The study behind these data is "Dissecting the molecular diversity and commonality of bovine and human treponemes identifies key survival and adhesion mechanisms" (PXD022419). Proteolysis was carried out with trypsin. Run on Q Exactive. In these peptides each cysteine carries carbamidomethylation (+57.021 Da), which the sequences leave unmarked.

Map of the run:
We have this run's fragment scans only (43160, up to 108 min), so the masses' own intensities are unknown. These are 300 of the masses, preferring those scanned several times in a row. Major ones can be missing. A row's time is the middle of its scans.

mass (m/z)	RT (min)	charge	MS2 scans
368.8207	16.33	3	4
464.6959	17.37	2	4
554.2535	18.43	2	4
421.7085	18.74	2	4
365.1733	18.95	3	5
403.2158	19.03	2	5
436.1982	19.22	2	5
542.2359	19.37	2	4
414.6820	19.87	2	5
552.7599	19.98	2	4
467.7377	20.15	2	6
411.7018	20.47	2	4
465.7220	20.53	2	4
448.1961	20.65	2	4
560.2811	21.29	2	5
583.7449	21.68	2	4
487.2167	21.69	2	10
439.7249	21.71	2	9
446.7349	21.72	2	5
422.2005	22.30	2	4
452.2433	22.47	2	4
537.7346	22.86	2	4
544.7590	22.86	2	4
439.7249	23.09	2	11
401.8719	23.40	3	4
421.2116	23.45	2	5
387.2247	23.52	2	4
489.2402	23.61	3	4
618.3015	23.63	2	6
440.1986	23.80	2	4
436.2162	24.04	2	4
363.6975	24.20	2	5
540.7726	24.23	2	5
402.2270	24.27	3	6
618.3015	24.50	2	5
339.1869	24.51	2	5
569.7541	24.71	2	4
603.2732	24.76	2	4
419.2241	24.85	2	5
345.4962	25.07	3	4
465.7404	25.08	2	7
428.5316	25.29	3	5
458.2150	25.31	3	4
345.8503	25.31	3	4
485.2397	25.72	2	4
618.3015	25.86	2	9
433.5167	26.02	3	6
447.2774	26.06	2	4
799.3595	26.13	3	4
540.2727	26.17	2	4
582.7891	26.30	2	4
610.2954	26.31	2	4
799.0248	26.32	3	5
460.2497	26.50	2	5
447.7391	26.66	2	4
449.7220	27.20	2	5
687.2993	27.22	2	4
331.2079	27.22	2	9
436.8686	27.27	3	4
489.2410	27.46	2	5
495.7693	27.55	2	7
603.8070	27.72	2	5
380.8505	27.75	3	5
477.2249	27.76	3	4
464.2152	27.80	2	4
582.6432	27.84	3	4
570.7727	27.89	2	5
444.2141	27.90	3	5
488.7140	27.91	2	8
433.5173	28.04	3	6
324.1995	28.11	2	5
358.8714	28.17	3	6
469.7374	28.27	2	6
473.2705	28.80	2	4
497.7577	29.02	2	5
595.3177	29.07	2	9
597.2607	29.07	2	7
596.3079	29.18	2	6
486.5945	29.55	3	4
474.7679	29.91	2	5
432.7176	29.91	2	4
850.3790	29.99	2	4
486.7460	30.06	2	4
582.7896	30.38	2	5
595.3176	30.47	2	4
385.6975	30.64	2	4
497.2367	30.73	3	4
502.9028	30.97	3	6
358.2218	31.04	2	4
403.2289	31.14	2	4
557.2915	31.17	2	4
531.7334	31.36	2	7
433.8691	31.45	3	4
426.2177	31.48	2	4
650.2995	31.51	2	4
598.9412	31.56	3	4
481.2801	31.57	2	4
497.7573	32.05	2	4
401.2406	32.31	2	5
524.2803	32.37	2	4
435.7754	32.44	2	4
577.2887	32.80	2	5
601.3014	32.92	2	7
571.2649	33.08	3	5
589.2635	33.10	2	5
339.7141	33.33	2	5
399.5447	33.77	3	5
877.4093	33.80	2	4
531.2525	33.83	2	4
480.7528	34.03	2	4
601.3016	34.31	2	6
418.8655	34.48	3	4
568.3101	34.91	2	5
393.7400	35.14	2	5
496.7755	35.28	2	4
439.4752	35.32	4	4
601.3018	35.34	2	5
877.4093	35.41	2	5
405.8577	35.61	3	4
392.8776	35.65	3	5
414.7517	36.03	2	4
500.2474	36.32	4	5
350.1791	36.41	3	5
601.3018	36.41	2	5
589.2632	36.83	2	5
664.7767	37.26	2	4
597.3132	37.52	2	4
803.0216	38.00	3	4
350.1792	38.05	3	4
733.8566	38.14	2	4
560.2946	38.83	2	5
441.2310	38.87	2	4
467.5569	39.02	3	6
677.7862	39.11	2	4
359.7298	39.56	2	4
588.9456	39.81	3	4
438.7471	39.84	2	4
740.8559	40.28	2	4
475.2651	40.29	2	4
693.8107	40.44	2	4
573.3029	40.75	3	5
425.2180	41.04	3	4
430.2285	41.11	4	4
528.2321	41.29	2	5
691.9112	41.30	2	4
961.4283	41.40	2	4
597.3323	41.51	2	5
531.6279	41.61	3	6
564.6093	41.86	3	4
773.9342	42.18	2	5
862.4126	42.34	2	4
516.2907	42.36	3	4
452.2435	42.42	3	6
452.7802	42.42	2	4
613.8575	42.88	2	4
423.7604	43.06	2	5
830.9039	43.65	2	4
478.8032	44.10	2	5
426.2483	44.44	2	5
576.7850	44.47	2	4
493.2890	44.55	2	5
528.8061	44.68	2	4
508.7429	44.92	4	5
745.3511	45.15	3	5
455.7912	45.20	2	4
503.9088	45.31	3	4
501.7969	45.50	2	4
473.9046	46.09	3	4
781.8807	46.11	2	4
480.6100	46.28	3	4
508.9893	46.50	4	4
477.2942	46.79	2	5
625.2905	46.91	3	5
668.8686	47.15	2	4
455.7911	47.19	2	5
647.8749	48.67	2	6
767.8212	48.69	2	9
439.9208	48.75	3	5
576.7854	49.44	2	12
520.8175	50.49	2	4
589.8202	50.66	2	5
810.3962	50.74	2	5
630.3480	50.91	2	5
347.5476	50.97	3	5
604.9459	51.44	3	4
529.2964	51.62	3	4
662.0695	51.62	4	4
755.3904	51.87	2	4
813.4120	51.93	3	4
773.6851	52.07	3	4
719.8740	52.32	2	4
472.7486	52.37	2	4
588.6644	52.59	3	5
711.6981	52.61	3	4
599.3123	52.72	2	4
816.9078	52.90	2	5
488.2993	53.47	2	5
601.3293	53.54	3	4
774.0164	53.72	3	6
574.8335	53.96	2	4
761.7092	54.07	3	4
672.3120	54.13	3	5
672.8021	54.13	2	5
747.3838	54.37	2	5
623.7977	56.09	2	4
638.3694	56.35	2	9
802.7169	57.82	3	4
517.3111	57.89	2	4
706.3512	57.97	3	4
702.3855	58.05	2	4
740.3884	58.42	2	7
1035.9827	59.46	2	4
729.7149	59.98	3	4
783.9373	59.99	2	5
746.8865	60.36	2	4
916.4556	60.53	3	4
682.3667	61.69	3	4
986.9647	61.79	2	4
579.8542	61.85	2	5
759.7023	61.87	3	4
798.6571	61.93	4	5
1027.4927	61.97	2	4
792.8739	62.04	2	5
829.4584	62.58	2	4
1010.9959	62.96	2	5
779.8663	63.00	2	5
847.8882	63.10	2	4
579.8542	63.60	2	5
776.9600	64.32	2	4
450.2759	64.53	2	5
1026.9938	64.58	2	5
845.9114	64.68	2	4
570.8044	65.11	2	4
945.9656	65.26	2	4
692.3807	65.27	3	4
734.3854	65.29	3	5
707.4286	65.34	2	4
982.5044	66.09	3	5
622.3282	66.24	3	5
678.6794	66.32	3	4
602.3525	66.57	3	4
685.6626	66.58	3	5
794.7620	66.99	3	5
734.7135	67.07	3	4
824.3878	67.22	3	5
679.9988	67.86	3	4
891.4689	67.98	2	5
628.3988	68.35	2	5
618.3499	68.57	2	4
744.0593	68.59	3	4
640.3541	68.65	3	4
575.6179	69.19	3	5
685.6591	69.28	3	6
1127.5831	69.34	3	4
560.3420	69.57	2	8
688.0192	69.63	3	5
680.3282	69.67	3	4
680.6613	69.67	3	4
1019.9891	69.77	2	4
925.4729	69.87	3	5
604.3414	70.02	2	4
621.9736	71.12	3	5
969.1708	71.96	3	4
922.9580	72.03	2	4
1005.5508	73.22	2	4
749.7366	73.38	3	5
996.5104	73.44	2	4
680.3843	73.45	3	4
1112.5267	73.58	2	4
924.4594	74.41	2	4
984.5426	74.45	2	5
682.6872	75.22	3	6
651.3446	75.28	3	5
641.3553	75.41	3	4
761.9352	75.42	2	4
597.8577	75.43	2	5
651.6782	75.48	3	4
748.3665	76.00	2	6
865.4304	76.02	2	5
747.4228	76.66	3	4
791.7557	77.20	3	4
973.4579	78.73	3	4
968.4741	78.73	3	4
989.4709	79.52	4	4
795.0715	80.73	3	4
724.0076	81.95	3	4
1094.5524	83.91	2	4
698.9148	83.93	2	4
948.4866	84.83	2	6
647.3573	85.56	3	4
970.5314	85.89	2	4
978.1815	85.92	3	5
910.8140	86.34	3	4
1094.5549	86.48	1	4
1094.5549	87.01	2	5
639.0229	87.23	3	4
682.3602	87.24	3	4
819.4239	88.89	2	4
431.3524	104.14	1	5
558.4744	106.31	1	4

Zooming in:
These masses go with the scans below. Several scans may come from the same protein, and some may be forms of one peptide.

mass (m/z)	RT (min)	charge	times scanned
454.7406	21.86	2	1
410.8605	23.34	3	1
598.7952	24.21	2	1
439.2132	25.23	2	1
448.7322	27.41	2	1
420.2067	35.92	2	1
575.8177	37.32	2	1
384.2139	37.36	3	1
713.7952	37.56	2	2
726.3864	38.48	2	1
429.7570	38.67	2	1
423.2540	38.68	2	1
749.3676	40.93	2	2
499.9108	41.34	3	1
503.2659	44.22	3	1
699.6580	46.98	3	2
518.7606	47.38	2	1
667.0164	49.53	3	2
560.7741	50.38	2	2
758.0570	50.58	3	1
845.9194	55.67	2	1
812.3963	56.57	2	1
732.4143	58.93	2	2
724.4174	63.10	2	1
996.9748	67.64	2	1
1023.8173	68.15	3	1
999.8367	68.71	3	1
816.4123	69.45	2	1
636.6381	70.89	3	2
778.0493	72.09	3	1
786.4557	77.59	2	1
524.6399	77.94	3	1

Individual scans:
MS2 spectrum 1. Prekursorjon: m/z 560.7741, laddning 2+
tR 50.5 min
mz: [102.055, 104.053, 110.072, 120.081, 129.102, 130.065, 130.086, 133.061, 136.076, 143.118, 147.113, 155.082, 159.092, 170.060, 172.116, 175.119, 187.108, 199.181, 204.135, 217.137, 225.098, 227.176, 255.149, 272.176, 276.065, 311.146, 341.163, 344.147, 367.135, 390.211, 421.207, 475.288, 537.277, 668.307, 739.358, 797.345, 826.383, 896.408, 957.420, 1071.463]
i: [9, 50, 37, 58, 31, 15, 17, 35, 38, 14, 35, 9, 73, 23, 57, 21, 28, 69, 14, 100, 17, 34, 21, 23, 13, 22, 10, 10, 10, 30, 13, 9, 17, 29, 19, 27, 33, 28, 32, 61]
Identified fragments: y1 +K = 147.113 | y5++ = 311.146 | y1-H2O = 129.102 | y1-NH3 = 130.086 | a2 = 272.176 | imm(E) = 102.055 | imm(M) = 104.053 | imm(W) = 159.092
Rank 1: WLEADDMLK
Probability correct: 90%

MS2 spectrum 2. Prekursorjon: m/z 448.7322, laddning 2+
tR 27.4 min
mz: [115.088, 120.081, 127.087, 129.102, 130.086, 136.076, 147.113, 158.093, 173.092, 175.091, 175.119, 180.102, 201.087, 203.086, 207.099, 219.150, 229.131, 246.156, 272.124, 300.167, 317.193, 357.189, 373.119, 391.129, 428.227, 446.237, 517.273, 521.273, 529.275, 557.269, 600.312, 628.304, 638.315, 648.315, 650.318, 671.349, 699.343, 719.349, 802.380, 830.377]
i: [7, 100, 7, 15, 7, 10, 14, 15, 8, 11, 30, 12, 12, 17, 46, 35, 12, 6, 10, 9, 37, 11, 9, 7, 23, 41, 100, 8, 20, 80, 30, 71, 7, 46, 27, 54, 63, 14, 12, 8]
Identified fragments: y1 +K = 147.113 | y4 +TCI = 521.273 | y5 +E = 650.318 | y1-H2O = 129.102 | y1-NH3 = 130.086 | b2-H2O = 229.131 | a2 = 219.150 | imm(F) = 120.081
Rank 1: FVETCIK
Probability correct: 95%
Looks chimeric with: RAEAEAAMAEAAR, 3+, precursor 449.56. Ions: y1 = 175.119 | y2 = 246.156 | y3 = 317.193 | b3 = 357.189 | b4 = 428.227 | y4 = 446.237 | y5 = 517.273 | b5 = 557.269 | b6 = 628.304 | y6 = 648.315 | b7 = 699.343 | y7 = 719.349 | b8 = 830.377

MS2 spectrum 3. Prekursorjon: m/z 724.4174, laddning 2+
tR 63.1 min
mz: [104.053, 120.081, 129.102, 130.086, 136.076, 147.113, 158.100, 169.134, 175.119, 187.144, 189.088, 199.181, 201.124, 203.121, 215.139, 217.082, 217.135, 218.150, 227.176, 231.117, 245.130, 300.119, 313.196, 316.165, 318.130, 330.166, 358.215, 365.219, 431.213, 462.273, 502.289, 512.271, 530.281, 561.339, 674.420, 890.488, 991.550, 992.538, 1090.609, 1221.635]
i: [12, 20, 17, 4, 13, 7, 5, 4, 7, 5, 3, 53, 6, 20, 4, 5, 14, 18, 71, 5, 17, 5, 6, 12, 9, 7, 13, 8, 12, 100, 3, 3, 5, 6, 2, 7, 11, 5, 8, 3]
Identified fragments: y1 +K = 147.113 | y2 +A = 218.150 | y3 +F = 365.219 | y4 +P = 462.273 | y5 +V = 561.339 | y6 +L = 674.420 | y8 +SE = 890.488 | y9 +T = 991.550 | y10 +V = 1090.609 | y11 +M = 1221.635 | b2 +IL = 227.176 | b3 +M = 358.215 | y1-H2O = 129.102 | y1-NH3 = 130.086 | y2-NH3 = 201.124 | a2 = 199.181 | internal TS = 189.088 | internal MV-CO = 203.121 | internal SE = 217.082 | internal LM-CO = 217.135 | internal MV = 231.117 | internal LM = 245.130 | internal TSE-H2O = 300.119 | internal PFA = 316.165 | internal TSE = 318.130 | internal SEL = 330.166 | internal TSEL = 431.213 | imm(M) = 104.053 | imm(F) = 120.081
Rank 1: ILMVTSELVPFAK
Probability correct: 99%

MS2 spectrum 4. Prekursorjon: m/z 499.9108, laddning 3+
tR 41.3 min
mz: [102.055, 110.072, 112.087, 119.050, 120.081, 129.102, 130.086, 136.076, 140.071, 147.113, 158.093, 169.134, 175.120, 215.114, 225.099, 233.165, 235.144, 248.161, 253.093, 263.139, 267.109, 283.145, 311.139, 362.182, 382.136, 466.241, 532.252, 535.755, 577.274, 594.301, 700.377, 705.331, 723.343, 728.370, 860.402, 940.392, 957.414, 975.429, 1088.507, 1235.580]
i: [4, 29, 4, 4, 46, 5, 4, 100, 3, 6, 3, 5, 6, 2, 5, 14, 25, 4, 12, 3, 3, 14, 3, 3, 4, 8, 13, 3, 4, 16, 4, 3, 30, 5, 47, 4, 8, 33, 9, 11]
Identified fragments: y1 +R = 175.120 | y4 +SFG = 466.241 | y5 +Q = 594.301 | y6 +E = 723.343 | y7 +H = 860.402 | y8 +D = 975.429 | y9 +I = 1088.507 | y10 +F = 1235.580 | b2 +VY = 263.139 | y1-NH3 = 158.093 | y2-NH3 = 215.114 | y5-NH3 = 577.274 | y6-H2O = 705.331 | y8-H2O = 957.414 | y9-H2O++ = 535.755 | a2 = 235.144 | internal DH-CO = 225.099 | internal DH = 253.093 | internal HE = 267.109 | internal YF-CO = 283.145 | internal YF = 311.139 | internal DHE = 382.136 | imm(E) = 102.055 | imm(H) = 110.072 | imm(R-NH3) = 112.087 | imm(F) = 120.081 | imm(Y) = 136.076
Rank 1: VYFIDHEQSFGR
Probability correct: 99%

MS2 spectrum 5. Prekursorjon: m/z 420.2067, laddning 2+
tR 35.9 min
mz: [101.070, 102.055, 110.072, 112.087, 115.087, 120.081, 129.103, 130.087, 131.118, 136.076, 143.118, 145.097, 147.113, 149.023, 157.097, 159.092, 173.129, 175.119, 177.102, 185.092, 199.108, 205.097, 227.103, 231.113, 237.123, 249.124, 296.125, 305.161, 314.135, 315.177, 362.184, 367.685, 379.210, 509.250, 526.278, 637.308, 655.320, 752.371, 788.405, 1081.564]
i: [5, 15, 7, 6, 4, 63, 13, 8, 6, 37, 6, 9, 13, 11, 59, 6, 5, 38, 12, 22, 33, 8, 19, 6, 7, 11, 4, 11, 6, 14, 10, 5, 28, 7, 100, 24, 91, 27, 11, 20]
Identified fragments: y1 +R = 175.119 | y3 +GF = 379.210 | y4 +F = 526.278 | y5 +E = 655.320 | y6 +P = 752.371 | b2 +SP = 185.092 | b3 +E = 314.135 | y2-NH3 = 305.161 | y3-NH3 = 362.184 | y4-NH3 = 509.250 | y5-H2O = 637.308 | y6-H2O++ = 367.685 | b3-H2O = 296.125 | a2 = 157.097 | internal FG-CO = 177.102 | internal PE-CO = 199.108 | internal FG = 205.097 | internal PE = 227.103 | imm(E) = 102.055 | imm(R-NH3) = 112.087 | imm(F) = 120.081
Rank 1: SPEFGFR
Probability correct: 99%

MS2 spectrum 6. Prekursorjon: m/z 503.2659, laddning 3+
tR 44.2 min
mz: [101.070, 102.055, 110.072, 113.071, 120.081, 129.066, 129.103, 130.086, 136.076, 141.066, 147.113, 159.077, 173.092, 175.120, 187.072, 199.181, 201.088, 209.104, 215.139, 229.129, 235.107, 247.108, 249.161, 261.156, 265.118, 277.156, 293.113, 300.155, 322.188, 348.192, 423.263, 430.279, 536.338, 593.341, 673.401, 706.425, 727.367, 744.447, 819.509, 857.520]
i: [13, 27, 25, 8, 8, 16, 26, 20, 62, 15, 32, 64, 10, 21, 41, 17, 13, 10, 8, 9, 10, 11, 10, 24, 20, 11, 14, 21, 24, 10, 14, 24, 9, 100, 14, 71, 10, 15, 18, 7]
Identified fragments: y1 +K = 147.113 | y3 +YI = 423.263 | y4 +I = 536.338 | y5 +H = 673.401 | y6 +A = 744.447 | y7 +I = 857.520 | b2 +TG = 159.077 | y1-H2O = 129.103 | y1-NH3 = 130.086 | b2-H2O = 141.066 | internal IAH = 322.188 | imm(E) = 102.055 | imm(H) = 110.072 | imm(Y) = 136.076
Rank 1: TGAEYEIAHIYIK
Probability correct: 99%
Looks chimeric with: GEIIYALAR, 2+, precursor 503.29. Ions: y1 = 175.120 | b2 = 187.072 | b3 = 300.155 | y4 = 430.279 | y5 = 593.341 | y6 = 706.425 | y7 = 819.509

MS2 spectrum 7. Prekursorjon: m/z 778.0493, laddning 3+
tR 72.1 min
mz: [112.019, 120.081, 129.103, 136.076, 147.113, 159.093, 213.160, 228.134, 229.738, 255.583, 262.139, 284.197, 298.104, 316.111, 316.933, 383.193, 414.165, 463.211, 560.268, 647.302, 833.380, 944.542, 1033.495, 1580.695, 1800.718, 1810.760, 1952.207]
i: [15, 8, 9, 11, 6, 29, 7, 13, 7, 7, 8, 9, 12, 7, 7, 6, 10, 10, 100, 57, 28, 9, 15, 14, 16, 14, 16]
Identified fragments: y1 +K = 147.113 | y2 +D = 262.139 | y4 +SN = 463.211 | y5 +P = 560.268 | y6 +S = 647.302 | y7 +W = 833.380 | y9 +SI = 1033.495 | b3 +EAD = 316.111 | y1-H2O = 129.103 | b3-H2O = 298.104 | internal LN = 228.134 | internal GIL = 284.197 | internal PSND = 414.165 | imm(W) = 159.093
Rank 1: EADLTGILNGVDTSIWSPSNDK
Probability correct: 90%

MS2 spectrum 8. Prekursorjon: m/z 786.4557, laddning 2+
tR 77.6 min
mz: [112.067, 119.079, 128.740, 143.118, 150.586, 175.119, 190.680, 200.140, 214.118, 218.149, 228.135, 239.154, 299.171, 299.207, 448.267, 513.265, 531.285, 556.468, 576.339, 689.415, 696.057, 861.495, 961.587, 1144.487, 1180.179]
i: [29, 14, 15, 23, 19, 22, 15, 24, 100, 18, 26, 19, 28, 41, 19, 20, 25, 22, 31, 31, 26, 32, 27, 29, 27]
Identified fragments: y2 +AK = 218.149 | y6 = 576.339 | y7 +L = 689.415 | y9 +TA = 861.495 | b3 +VGG = 214.118 | b6 +LAD = 513.265 | y2-H2O = 200.140 | internal GGL = 228.135 | internal GGLA = 299.171
Rank 1: VGGLADVVTALSSALAK
Probability correct: 90%

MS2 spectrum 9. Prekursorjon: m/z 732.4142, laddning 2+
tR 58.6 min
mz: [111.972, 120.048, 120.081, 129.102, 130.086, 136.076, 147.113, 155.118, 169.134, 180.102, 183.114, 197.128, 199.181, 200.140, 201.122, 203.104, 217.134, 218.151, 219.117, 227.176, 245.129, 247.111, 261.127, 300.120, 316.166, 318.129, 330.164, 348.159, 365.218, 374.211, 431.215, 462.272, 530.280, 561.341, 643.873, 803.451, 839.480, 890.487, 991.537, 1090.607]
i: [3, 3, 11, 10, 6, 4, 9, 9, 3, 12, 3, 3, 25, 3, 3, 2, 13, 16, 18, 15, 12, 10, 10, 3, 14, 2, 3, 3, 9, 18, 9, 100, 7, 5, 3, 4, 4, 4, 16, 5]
Compared with scan 3, this peptide measures about 15.99 Da heavier. Shared peaks include that scan's y1, y2, y3, y4, y5, y8, y9 and y10. Shifted by that mass: that scan's b3 to 374.211.
Identified fragments: y1 +K = 147.113 | y2 +A = 218.151 | y3 +F = 365.218 | y4 +P = 462.272 | y5 +V = 561.341 | y7 +EL = 803.451 | y8 +S = 890.487 | y9 +T = 991.537 | y10 +V = 1090.607 | b2 +IL = 227.176 | b3 +M(+15.99) = 374.211 | y1-H2O = 129.102 | y1-NH3 = 130.086 | y2-H2O = 200.140 | y2-NH3 = 201.122 | a2 = 199.181 | internal VP-CO = 169.134 | internal VP = 197.128 | internal PF-CO = 217.134 | internal M(+15.99)V-CO = 219.117 | internal PF = 245.129 | internal M(+15.99)V = 247.111 | internal LM(+15.99) = 261.127 | internal TSE-H2O = 300.120 | internal PFA = 316.166 | internal TSE = 318.129 | internal SEL = 330.164 | internal M(+15.99)VT = 348.159 | internal TSEL = 431.215 | imm(F) = 120.081
Rank 1: ILM(+15.99)VTSELVPFAK
Probability correct: 99%

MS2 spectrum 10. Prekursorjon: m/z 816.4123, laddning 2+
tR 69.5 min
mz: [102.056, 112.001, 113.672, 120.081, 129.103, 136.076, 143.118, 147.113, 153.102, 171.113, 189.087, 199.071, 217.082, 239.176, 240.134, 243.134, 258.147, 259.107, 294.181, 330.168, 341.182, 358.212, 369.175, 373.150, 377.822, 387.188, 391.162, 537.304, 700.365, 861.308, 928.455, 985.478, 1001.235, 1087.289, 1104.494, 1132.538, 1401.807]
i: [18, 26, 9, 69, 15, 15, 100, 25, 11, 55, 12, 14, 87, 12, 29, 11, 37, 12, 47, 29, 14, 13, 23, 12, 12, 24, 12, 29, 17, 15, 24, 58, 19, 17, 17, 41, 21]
Identified fragments: y1 +K = 147.113 | y2 +F = 294.181 | y5 +GSV = 537.304 | y6 +Y = 700.365 | y8 +PM = 928.455 | y9 +G = 985.478 | y10 +F = 1132.538 | b2 +GI = 171.113 | b3 +S = 258.147 | b4 +E = 387.188 | y1-H2O = 129.103 | b2-H2O = 153.102 | b3-H2O = 240.134 | b4-H2O = 369.175 | a2 = 143.118 | internal SE-CO = 189.087 | internal SE-H2O = 199.071 | internal SE = 217.082 | internal EL = 243.134 | internal ISE = 330.168 | imm(E) = 102.056 | imm(F) = 120.081 | imm(Y) = 136.076
Rank 1: GISELFGPMYGSVFK
Probability correct: 99%

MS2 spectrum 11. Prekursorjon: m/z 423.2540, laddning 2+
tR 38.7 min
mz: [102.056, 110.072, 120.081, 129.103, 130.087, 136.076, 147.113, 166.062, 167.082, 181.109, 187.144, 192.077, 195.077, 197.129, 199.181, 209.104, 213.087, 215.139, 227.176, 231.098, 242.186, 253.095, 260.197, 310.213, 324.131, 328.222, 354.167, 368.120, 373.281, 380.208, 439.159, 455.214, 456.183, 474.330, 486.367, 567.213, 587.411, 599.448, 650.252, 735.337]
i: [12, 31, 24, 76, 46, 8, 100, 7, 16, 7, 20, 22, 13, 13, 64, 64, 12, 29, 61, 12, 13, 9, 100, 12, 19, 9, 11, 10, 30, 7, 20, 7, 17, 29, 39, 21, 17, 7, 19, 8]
Identified fragments: y1 +K = 147.113 | y2 +L = 260.197 | y3 +L = 373.281 | y4 +T = 474.330 | y5 +L = 587.411 | y1-H2O = 129.103 | y1-NH3 = 130.087 | y2-H2O = 242.186 | b3-H2O = 354.167 | b4-H2O = 455.214 | a1 = 102.056 | a2 = 231.098 | internal LTL-H2O = 310.213 | internal LTL = 328.222
Rank 1: EELTLLK
Probability correct: 90%
Looks chimeric with: AHDDQTLLIIK, 3+, precursor 422.91. Ions: b2 = 209.104 | b3 = 324.131 | b4 = 439.159 | y4 = 486.367 | b5 = 567.213 | y5 = 599.448

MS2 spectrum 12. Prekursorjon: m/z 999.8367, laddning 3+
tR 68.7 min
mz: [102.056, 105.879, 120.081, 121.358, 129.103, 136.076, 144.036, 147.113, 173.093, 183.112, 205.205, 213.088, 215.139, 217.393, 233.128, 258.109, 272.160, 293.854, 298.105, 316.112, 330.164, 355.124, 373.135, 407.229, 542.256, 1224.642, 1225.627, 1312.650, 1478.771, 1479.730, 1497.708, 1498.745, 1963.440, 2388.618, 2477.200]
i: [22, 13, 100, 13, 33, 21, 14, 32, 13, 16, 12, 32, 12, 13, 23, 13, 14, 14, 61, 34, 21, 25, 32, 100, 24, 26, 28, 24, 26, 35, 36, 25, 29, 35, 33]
Identified fragments: y1 +K = 147.113 | y3 +PY = 407.229 | y10 = 1225.627 | y11 +S = 1312.650 | y12 +W = 1498.745 | b3 +EAD = 316.112 | y1-H2O = 129.103 | b3-H2O = 298.105 | a1 = 102.056 | a2 = 173.093 | internal LTG = 272.160 | internal DLT = 330.164 | imm(Y) = 136.076
Rank 1: EADLTGILNGVDTSIWSPSN(+0.98)DKYIPYK
Probability correct: 35%
Also possible: EADLTGILNGVDTSIWSPSNDKYIPYK as its M+1 isotope, 25%

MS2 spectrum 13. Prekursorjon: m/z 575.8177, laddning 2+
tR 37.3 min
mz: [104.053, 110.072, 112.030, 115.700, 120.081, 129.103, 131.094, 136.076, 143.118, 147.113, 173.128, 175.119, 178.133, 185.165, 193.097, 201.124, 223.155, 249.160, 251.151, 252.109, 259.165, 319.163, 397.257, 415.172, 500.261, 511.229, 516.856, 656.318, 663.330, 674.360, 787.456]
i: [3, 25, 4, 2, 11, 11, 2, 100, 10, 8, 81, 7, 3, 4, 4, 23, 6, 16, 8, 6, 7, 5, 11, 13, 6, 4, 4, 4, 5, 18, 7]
Identified fragments: y1 +K = 147.113 | y3 +HL = 397.257 | y5 +YN = 674.360 | y6 +I = 787.456 | b2 +SL = 201.124 | y1-H2O = 129.103 | a2 = 173.128 | internal HL-CO = 223.155 | internal HL = 251.151 | internal NH = 252.109 | internal YNH = 415.172 | imm(H) = 110.072 | imm(Y) = 136.076
Rank 1: SLYIYNHLK
Probability correct: 98%

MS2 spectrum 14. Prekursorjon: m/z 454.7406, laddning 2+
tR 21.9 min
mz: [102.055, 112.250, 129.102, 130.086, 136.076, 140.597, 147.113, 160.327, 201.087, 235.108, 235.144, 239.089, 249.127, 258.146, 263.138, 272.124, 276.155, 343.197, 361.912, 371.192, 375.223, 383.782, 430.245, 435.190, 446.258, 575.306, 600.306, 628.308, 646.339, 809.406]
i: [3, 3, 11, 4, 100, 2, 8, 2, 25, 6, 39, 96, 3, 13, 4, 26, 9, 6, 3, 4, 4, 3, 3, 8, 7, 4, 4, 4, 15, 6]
Identified fragments: y1 +K = 147.113 | y2 +E = 276.155 | y3 +V = 375.223 | y4 +A = 446.258 | y5 +E = 575.306 | y6 +A = 646.339 | y7 +Y = 809.406 | b2 +VY = 263.138 | y1-H2O = 129.102 | y1-NH3 = 130.086 | y2-H2O = 258.146 | a2 = 235.144 | internal AE = 201.087 | internal YA = 235.108 | internal AEA = 272.124 | internal AEAV = 371.192 | internal YAEA = 435.190 | imm(E) = 102.055 | imm(Y) = 136.076
Rank 1: VYAEAVEK
Probability correct: 99%

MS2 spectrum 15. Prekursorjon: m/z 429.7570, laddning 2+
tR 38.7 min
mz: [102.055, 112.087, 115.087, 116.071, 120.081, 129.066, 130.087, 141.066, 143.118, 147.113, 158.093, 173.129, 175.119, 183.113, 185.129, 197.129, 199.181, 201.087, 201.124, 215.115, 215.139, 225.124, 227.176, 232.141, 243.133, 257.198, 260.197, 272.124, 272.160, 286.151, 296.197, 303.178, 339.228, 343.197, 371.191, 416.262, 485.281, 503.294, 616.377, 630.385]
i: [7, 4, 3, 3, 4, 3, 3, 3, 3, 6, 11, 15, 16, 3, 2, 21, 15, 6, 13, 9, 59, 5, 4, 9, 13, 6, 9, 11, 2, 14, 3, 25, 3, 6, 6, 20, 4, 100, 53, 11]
Identified fragments: y1 +R = 175.119 | y2 +G = 232.141 | y3 +A = 303.178 | y4 +L = 416.262 | y5 +S = 503.294 | y6 +I = 616.377 | b2 +EL = 243.133 | y1-NH3 = 158.093 | y2-NH3 = 215.115 | y3-NH3 = 286.151 | y5-H2O = 485.281 | b2-H2O = 225.124 | a1 = 102.055 | a2 = 215.139 | internal AG = 129.066 | internal IS-CO = 173.129 | internal IS-H2O = 183.113 | internal LA = 185.129 | internal LI-CO = 199.181 | internal IS = 201.124 | internal LI = 227.176 | internal SLA = 272.160 | imm(R-NH3) = 112.087
Rank 1: ELISLAGR
Probability correct: 99%

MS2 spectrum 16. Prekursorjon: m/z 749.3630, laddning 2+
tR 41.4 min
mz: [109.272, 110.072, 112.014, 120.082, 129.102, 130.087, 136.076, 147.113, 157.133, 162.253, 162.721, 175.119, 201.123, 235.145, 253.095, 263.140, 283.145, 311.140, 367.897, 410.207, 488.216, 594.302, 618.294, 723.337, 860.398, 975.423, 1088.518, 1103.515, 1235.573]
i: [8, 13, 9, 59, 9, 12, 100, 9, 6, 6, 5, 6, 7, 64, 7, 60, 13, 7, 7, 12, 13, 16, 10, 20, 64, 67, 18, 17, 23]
Same neutral mass as scan 4, at another charge and at about the same time. Recurring here: that scan's b2, y1, y5, y6, y7, y8, y9 and y10.
Identified fragments: y1 +R = 175.119 | y5 = 594.302 | y6 +E = 723.337 | y7 +H = 860.398 | y8 +D = 975.423 | y8++ = 488.216 | y9 +I = 1088.518 | y10 +F = 1235.573 | y10++ = 618.294 | b2 +VY = 263.140 | b3 +F = 410.207 | a2 = 235.145 | internal DH = 253.095 | internal YF-CO = 283.145 | internal YF = 311.140 | imm(H) = 110.072 | imm(F) = 120.082 | imm(Y) = 136.076
Rank 1: VYFIDHEQSFGR
Probability correct: 99%

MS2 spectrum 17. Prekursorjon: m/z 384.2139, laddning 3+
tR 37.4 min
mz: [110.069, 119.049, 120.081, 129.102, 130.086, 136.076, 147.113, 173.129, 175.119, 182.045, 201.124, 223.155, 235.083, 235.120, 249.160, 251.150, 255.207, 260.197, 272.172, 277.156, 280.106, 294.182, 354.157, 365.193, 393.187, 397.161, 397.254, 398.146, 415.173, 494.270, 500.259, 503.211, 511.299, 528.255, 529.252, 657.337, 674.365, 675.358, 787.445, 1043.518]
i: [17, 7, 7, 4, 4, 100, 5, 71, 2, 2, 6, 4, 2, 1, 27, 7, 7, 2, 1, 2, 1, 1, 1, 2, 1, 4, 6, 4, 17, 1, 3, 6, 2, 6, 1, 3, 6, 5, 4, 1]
Same neutral mass as scan 13, in a different charge state and at about the same time. The peaks in common include that scan's b2, y1, y3, y5 and y6.
Identified fragments: y1 +K = 147.113 | y2 +L = 260.197 | y3 +H = 397.254 | y4 +N = 511.299 | y5 +Y = 674.365 | y6 +I = 787.445 | b2 +SL = 201.124 | y1-H2O = 129.102 | y1-NH3 = 130.086 | y4-NH3 = 494.270 | y5-NH3 = 657.337 | a2 = 173.129 | internal HL-CO = 223.155 | internal LY-CO = 249.160 | internal HL = 251.150 | internal LY = 277.156 | internal NHL = 365.193 | internal YNH = 415.173 | internal IYNH = 528.255 | imm(H) = 110.069 | imm(Y) = 136.076
Rank 1: SLYIYNHLK
Probability correct: 99%

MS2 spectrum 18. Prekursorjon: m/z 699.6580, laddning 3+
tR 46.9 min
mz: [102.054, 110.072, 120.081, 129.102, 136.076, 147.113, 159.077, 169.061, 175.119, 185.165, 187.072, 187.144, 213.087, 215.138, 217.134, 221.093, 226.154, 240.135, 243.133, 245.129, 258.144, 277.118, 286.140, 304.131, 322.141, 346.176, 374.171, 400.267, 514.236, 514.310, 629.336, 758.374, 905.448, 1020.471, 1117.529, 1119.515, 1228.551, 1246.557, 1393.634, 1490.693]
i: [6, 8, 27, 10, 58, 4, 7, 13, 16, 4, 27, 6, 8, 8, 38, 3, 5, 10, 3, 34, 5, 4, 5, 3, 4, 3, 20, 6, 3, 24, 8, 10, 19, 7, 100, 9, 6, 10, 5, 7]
Identified fragments: y1 +R = 175.119 | y3 +PK = 400.267 | y4 +N = 514.310 | y5 +D = 629.336 | y6 +E = 758.374 | y7 +F = 905.448 | y8 +D = 1020.471 | y9 +P = 1117.529 | y11 +FE = 1393.634 | y12 +P = 1490.693 | b2 +EG = 187.072 | b3 +V = 286.140 | y10-H2O = 1228.551 | b2-H2O = 169.061 | a1 = 102.054 | a2 = 159.077 | a3 = 258.144 | internal PD = 213.087 | internal PF-CO = 217.134 | internal YG = 221.093 | internal PK = 226.154 | internal PF = 245.129 | internal FE = 277.118 | internal YGT-H2O = 304.131 | internal YGT = 322.141 | internal TPF = 346.176 | internal PFE = 374.171 | imm(F) = 120.081 | imm(Y) = 136.076
Rank 1: EGVYGTPFEPDFEDNPKR
Probability correct: 99%

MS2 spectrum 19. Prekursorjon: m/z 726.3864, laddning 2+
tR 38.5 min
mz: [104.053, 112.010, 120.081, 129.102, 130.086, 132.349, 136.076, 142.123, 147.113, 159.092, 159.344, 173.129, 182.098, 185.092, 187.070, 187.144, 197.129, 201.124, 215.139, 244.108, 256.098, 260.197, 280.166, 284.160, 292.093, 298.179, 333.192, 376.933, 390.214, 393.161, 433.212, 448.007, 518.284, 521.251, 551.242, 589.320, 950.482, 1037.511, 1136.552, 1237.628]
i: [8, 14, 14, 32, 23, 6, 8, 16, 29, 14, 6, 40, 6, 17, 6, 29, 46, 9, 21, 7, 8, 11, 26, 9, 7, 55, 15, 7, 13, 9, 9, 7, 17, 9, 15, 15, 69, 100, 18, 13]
Identified fragments: y1 +K = 147.113 | y2 +I = 260.197 | y4 +EE = 518.284 | y5 +A = 589.320 | y8 +PTY = 950.482 | y9 +S = 1037.511 | y11 +TV = 1237.628 | b2 +IT = 215.139 | y1-H2O = 129.102 | y1-NH3 = 130.086 | b2-H2O = 197.129 | b3-H2O = 298.179 | a2 = 187.144 | internal TV-CO = 173.129 | internal SP = 185.092 | internal TV = 201.124 | internal VSP = 284.160 | imm(Y) = 136.076
Rank 1: ITTVSPTYAEEIK
Probability correct: 99%

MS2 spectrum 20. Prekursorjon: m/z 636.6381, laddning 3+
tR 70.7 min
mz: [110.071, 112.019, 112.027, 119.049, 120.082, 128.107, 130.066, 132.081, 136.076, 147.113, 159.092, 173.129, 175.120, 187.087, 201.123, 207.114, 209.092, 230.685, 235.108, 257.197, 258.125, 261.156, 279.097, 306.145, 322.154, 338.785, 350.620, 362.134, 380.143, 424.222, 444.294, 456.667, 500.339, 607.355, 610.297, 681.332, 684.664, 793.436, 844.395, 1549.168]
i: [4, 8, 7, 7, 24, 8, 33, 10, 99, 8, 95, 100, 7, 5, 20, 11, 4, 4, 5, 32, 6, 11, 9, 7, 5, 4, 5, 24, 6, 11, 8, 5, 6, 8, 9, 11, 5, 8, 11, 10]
Identified fragments: y1 +K = 147.113 | y2 +N = 261.156 | y3 +Y = 424.222 | y4 +W = 610.297 | y5 +A = 681.332 | y6 +Y = 844.395 | b2 +SI = 201.123 | a2 = 173.129 | internal AY-CO = 207.114 | internal AY = 235.108 | internal WA = 258.125 | internal YD = 279.097 | internal AAY = 306.145 | internal YDT-H2O = 362.134 | internal YDT = 380.143 | imm(Y) = 136.076 | imm(W) = 159.092
Rank 1: SIYDTVGWAAYAWYNK
Probability correct: 90%

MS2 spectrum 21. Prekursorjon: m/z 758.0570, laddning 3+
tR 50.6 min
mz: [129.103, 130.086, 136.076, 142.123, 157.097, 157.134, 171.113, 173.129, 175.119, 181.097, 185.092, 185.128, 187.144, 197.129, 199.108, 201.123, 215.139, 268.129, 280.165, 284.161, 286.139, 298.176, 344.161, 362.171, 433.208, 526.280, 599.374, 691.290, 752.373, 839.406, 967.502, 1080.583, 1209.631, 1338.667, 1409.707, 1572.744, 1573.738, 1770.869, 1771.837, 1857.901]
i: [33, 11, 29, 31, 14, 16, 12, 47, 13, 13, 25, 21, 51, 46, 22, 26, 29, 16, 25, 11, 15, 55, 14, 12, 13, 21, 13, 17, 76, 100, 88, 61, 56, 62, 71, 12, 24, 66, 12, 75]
Compared with scan 19, the neutral mass is about 820.39 Da heavier. Shared peaks include that scan's b2. Shifted by that mass: that scan's y1 to 967.502 (y8 here), y2 to 1080.583 (y9 here), y4 to 1338.667 (y11 here), y5 to 1409.707 (y12 here), y8 to 1770.869 (y15 here).
Identified fragments: y1 +R = 175.119 | y4 +FGF = 526.280 | y6 +PE = 752.373 | y7 +S = 839.406 | y8 +K = 967.502 | y9 +I = 1080.583 | y10 +E = 1209.631 | y11 +E = 1338.667 | y12 +A = 1409.707 | y15 +PTY = 1770.869 | y16 +S = 1857.901 | b2 +IT = 215.139 | b2-H2O = 197.129 | b3-H2O = 298.176 | a2 = 187.144 | internal SP-CO = 157.097 | internal PT-CO = 171.113 | internal TV-CO = 173.129 | internal PT-H2O = 181.097 | internal SP = 185.092 | internal PT = 199.108 | internal TV = 201.123 | internal SPT-H2O = 268.129 | internal VSP = 284.161 | internal SPT = 286.139 | internal PTY-H2O = 344.161 | internal PTY = 362.171 | internal PTYA = 433.208 | internal PTYAEE = 691.290 | imm(Y) = 136.076
Rank 1: ITTVSPTYAEEIKSPEFGFR
Probability correct: 99%

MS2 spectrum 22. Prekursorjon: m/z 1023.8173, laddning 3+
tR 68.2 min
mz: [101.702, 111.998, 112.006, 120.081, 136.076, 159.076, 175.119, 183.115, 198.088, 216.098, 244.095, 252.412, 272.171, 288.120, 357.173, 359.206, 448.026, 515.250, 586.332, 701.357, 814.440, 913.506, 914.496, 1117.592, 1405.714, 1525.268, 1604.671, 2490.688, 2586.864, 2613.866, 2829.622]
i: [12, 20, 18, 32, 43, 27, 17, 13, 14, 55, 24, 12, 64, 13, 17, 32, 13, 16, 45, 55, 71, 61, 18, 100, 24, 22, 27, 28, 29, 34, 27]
Identified fragments: y1 +R = 175.119 | y2 +P = 272.171 | y3 +S = 359.206 | y5 +NL = 586.332 | y6 +D = 701.357 | y7 +L = 814.440 | y8 +V = 913.506 | y10 +GF = 1117.592 | b2 +TG = 159.076 | b3 +G = 216.098 | b6 +LAD = 515.250 | b3-H2O = 198.088 | internal EN = 244.095 | internal ADT = 288.120 | imm(F) = 120.081 | imm(Y) = 136.076
Rank 1: TGGLADTIENYNEETGEGTGFVLDNLSPR
Probability correct: 90%

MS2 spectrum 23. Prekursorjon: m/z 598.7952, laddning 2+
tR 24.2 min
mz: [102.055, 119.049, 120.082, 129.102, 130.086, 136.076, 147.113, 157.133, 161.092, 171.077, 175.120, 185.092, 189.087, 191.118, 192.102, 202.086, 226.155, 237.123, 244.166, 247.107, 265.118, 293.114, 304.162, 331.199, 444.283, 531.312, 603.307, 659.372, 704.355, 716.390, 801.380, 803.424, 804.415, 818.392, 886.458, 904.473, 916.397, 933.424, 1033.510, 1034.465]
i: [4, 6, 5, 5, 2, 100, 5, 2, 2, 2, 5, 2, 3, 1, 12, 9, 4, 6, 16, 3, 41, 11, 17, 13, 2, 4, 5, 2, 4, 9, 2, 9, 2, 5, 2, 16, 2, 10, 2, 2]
Identified fragments: y1 +K = 147.113 | y2 +P = 244.166 | y3 +S = 331.199 | y4 +L = 444.283 | y5 +S = 531.312 | y7 +GA = 659.372 | y8 +G = 716.390 | y9 +S = 803.424 | y10 +T = 904.473 | y11 +E = 1033.510 | b2 +YE = 293.114 | y1-H2O = 129.102 | y1-NH3 = 130.086 | y2-H2O = 226.155 | y10-H2O = 886.458 | a2 = 265.118 | internal TS-CO = 161.092 | internal TS-H2O = 171.077 | internal SP = 185.092 | internal TS = 189.087 | imm(E) = 102.055 | imm(Y) = 136.076
Rank 1: YETSGGASLSPK
Probability correct: 99%

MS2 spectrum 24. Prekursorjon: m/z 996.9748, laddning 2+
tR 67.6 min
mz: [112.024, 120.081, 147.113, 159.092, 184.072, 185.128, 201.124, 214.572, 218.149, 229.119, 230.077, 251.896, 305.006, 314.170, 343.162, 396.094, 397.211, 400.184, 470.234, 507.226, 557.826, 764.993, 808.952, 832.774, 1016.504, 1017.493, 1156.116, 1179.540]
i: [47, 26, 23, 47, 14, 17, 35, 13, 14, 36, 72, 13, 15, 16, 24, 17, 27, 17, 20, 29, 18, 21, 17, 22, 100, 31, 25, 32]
Identified fragments: y1 +K = 147.113 | y2 +A = 218.149 | y4 +EC = 507.226 | y9 = 1016.504 | b2 +ND = 230.077 | b3 +L = 343.162 | b4 +G = 400.184 | y2-NH3 = 201.124 | internal DL = 229.119 | internal PEGL = 397.211 | imm(W) = 159.092
Rank 1: NDLGWDIYPEGLIECAK
Probability correct: 90%

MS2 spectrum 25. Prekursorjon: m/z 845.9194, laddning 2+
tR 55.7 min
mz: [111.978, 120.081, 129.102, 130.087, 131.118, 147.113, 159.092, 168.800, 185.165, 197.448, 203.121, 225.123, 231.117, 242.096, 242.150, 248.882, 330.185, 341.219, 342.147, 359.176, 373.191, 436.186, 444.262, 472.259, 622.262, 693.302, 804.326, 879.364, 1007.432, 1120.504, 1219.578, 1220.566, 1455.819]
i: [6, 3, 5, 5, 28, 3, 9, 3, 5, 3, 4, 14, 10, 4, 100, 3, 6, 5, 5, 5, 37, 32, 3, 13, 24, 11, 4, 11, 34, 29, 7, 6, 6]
Identified fragments: y1 +K = 147.113 | y3 +CE = 436.186 | y4 +W = 622.262 | y5 +A = 693.302 | y7 +GE = 879.364 | y9 +GA = 1007.432 | y10 +L = 1120.504 | y11 +V = 1219.578 | b2 +LQ = 242.150 | b3 +M = 373.191 | b4 +V = 472.259 | y1-H2O = 129.102 | y1-NH3 = 130.087 | b2-NH3 = 225.123 | a4 = 444.262 | internal MV-CO = 203.121 | internal MV = 231.117 | internal MVV = 330.185 | internal VLGA = 341.219 | internal QMV = 359.176 | imm(W) = 159.092
Rank 1: LQMVVLGAGEAWCEK
Probability correct: 99%

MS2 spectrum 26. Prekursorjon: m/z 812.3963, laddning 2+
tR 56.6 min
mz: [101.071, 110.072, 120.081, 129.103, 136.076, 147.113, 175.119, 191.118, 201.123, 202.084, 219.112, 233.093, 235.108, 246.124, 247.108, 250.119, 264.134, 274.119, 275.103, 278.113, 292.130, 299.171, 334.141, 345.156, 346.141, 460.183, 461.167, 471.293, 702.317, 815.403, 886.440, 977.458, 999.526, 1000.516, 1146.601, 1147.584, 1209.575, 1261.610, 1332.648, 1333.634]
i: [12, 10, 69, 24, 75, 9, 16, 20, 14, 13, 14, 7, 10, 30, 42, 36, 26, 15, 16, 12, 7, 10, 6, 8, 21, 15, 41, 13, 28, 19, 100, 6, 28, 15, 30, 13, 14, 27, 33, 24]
Identified fragments: y1 +R = 175.119 | y5 = 702.317 | y6 +I = 815.403 | y7 +A = 886.440 | y8 +I = 999.526 | y9 +F = 1146.601 | y10 +D = 1261.610 | y11 +A = 1332.648 | b2 +QY = 292.130 | b2-H2O = 274.119 | b2-NH3 = 275.103 | b3-H2O = 345.156 | b3-NH3 = 346.141 | b4-H2O = 460.183 | b4-NH3 = 461.167 | a1 = 101.071 | a2 = 264.134 | internal YA = 235.108 | internal NY-CO = 250.119 | internal NY = 278.113 | internal AIN = 299.171 | internal ADF = 334.141 | imm(F) = 120.081 | imm(Y) = 136.076
Rank 1: QYADFIAINYYSR
Probability correct: 99%

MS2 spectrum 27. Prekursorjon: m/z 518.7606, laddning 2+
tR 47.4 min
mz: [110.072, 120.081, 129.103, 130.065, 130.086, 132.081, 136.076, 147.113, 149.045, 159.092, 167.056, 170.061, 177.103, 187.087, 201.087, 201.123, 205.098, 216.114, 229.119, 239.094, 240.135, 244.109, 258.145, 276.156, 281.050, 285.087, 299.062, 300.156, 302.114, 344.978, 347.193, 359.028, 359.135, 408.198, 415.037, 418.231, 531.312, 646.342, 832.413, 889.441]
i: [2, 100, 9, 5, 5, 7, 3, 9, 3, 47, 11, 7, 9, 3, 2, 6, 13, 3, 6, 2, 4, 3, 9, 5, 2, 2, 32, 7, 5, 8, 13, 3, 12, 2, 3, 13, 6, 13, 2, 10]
Identified fragments: y1 +K = 147.113 | y2 +E = 276.156 | y3 +A = 347.193 | y4 +A = 418.231 | y5 +I = 531.312 | y6 +D = 646.342 | y7 +W = 832.413 | y8 +G = 889.441 | b2 +FG = 205.098 | y1-H2O = 129.103 | y1-NH3 = 130.086 | y2-H2O = 258.145 | y7-NH3++ = 408.198 | b2-H2O = 187.087 | a2 = 177.103 | internal AE = 201.087 | internal DI-CO = 201.123 | internal GW-CO = 216.114 | internal DI = 229.119 | internal GW = 244.109 | internal DIA = 300.156 | internal WD = 302.114 | internal GWD = 359.135 | imm(F) = 120.081 | imm(W) = 159.092
Rank 1: FGWDIAAEK
Probability correct: 99%

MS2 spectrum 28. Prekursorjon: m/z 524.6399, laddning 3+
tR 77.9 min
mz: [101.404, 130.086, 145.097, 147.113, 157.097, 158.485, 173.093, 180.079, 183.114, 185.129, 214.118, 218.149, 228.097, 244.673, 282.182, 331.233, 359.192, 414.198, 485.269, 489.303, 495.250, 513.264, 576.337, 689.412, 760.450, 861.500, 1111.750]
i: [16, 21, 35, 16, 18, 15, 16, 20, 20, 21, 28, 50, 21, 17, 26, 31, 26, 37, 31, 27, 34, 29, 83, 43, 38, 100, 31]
Same neutral mass as scan 8, at another charge and at about the same time. The peaks in common include that scan's b3, b6, y2, y6, y7 and y9.
Identified fragments: y1 +K = 147.113 | y2 +A = 218.149 | y3 +L = 331.233 | y5 +SA = 489.303 | y6 +S = 576.337 | y7 +L = 689.412 | y8 +A = 760.450 | y9 +T = 861.500 | b2 +VG = 157.097 | b3 +G = 214.118 | b6 +LAD = 513.264 | y1-NH3 = 130.086 | b6-H2O = 495.250 | a6 = 485.269 | internal TA-CO = 145.097 | internal TA = 173.093 | internal LA = 185.129 | internal ALSS = 359.192
Rank 1: VGGLADVVTALSSALAK
Probability correct: 99%

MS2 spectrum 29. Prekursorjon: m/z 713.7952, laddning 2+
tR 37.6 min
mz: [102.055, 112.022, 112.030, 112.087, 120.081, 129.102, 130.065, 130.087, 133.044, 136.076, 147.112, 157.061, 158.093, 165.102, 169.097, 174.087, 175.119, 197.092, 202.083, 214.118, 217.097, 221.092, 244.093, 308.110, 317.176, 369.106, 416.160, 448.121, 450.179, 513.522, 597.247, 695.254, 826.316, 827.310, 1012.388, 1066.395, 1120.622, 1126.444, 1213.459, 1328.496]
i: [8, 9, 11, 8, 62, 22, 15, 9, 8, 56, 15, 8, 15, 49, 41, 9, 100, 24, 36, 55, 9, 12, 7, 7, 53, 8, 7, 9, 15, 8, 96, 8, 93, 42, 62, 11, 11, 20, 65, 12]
Identified fragments: y1 +R = 175.119 | y3 +CD = 450.179 | y4 +F = 597.247 | y6 +ND = 826.316 | y7 +W = 1012.388 | y8 +N = 1126.444 | y9 +S = 1213.459 | b2 +VN = 214.118 | y1-NH3 = 158.093 | y5-NH3 = 695.254 | b2-NH3 = 197.092 | internal NS-CO = 174.087 | internal NS = 202.083 | internal FC = 308.110 | internal WND = 416.160 | imm(R-NH3) = 112.087 | imm(F) = 120.081 | imm(C(cam)) = 133.044
Rank 1: VNSNWNDFCDR
Probability correct: 99%

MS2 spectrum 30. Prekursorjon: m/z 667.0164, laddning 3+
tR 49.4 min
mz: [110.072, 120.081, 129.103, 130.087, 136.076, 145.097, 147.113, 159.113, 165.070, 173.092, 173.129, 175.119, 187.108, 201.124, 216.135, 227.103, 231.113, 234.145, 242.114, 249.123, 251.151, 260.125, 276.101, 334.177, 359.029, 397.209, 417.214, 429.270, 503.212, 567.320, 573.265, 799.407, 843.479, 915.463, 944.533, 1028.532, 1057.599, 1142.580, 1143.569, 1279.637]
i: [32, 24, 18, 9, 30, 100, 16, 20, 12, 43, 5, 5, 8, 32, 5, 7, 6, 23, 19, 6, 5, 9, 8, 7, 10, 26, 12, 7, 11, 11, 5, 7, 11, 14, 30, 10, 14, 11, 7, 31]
Identified fragments: y1 +K = 147.113 | y2 +S = 234.145 | y3 +Y = 397.209 | y5 +GI = 567.320 | y8 +GYQ = 915.463 | y9 +I = 1028.532 | y10 +N = 1142.580 | y11 +H = 1279.637 | b2 +TA = 173.092 | b3 +S = 260.125 | y1-H2O = 129.103 | y1-NH3 = 130.087 | y2-H2O = 216.135 | b3-H2O = 242.114 | a2 = 145.097 | internal SV-CO = 159.113 | internal SV = 187.108 | internal FT-H2O = 231.113 | internal FT = 249.123 | internal IH = 251.151 | internal SVF = 334.177 | imm(H) = 110.072 | imm(F) = 120.081 | imm(Y) = 136.076
Rank 1: TASVFTIHNIGYQGIYSK
Probability correct: 99%

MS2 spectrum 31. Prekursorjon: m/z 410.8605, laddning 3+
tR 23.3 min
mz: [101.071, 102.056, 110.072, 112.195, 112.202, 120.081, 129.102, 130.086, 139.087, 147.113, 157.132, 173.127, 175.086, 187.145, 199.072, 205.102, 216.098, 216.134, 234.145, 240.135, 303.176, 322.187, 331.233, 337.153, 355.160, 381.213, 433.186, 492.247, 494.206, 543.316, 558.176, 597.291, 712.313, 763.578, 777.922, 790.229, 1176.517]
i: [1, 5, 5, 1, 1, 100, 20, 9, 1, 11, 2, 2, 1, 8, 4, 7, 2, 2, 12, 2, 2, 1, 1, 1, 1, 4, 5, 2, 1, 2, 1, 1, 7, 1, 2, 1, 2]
Identified fragments: y1 +K = 147.113 | y2 +S = 234.145 | y3 +F = 381.213 | y5 +SE = 597.291 | y6 +D = 712.313 | y1-H2O = 129.102 | y1-NH3 = 130.086 | y2-H2O = 216.134 | y4-H2O = 492.247 | imm(E) = 102.056 | imm(F) = 120.081
Rank 1: FNEKDSEFSK
Probability correct: 99%

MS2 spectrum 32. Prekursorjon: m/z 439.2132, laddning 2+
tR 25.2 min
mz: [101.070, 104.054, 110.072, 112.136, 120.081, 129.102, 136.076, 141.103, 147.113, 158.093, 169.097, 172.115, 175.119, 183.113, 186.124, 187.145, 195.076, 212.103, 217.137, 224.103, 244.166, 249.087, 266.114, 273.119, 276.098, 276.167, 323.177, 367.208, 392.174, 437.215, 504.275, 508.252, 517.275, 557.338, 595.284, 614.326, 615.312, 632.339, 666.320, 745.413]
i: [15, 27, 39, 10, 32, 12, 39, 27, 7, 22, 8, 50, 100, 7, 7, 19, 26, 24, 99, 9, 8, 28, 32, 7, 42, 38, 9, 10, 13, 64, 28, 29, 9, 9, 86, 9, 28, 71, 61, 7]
Identified fragments: y1 +R = 175.119 | y3 +FD = 437.215 | y4 +A = 508.252 | y5 +S = 595.284 | y6 +A = 666.320 | b2 +NP = 212.103 | y1-NH3 = 158.093 | y2-NH3 = 273.119 | b2-NH3 = 195.076 | b3-NH3 = 266.114 | internal PA-CO = 141.103 | internal PA = 169.097 | imm(F) = 120.081
Rank 1: NPASAFDR
Probability correct: 99%

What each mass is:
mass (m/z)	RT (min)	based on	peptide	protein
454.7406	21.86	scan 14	VYAEAVEK	glgA
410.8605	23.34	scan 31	FNEKDSEFSK	glgA
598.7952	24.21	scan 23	YETSGGASLSPK	Lipoprotein (S5ZQP3)
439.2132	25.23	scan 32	NPASAFDR	Glycosyl hydrolase (S6A8U1)
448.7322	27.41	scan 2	FVETCIK	Glycosyl hydrolase (S6A8U1)
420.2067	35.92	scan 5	SPEFGFR	glgA
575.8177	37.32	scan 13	SLYIYNHLK	Glycosyl hydrolase (S6A8U1)
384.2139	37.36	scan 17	SLYIYNHLK	Glycosyl hydrolase (S6A8U1)
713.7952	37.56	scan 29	VNSNWNDFCDR	Glycosyl hydrolase (S6A8U1)
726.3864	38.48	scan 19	ITTVSPTYAEEIK	glgA
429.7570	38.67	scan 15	ELISLAGR	glgA
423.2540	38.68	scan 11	EELTLLK	Glycosyl hydrolase (S6A8U1)
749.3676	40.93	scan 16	VYFIDHEQSFGR	glgA
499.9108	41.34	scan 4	VYFIDHEQSFGR	glgA
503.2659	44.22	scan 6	TGAEYEIAHIYIK	Lipoprotein (S5ZQP3)
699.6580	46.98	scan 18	EGVYGTPFEPDFEDNPKR	glgA
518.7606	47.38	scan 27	FGWDIAAEK	glgA
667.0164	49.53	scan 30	TASVFTIHNIGYQGIYSK	glgA
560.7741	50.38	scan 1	WLEADDMLK	Lipoprotein (S5ZQP3)
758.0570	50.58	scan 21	ITTVSPTYAEEIKSPEFGFR	glgA
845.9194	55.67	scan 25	LQMVVLGAGEAWCEK	glgA
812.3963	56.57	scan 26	QYADFIAINYYSR	Glycosyl hydrolase (S6A8U1)
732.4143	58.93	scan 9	ILM(+15.99)VTSELVPFAK	glgA
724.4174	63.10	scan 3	ILMVTSELVPFAK	glgA
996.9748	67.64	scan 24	NDLGWDIYPEGLIECAK	Glycosyl hydrolase (S6A8U1)
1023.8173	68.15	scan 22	TGGLADTIENYNEETGEGTGFVLDNLSPR	glgA
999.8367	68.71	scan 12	EADLTGILNGVDTSIWSPSN(+0.98)DKYIPYK (only a guess)	glgA, if the peptide is right
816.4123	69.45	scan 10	GISELFGPMYGSVFK	glgA
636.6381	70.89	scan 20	SIYDTVGWAAYAWYNK	glgA
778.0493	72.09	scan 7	EADLTGILNGVDTSIWSPSNDK	glgA
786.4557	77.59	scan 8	VGGLADVVTALSSALAK	glgA
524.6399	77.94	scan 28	VGGLADVVTALSSALAK	glgA

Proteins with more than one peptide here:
- Scans 1, 6 and 23: 3 peptides of Lipoprotein (TPE_2505, S5ZQP3, Treponema pedis). These scans cover residues 80-92, 96-104 and 110-121 of its 194 residues.
- Scans 2, 11, 13, 17, 24, 26, 29 and 32: 7 peptides of Glycosyl hydrolase (TPE_1945, S6A8U1, Treponema pedis). These scans cover residues 24-34, 94-100, 137-143, 226-233, 270-282, 299-315 and 341-349 of its 427 residues.
- Scans 3, 4, 5, 7, 8, 9, 10, 14, 15, 16, 18, 19, 20, 21, 22, 25, 27, 28, 30 and 31: 17 peptides of Glycogen synthase (glgA, S6A4N1, Treponema pedis). These scans cover residues 3-32, 84-113, 151-178, 215-234, 243-264, 311-325, 332-354, 407-451, 467-475 and 479-486 of its 492 residues. Scan 12 may belong here too.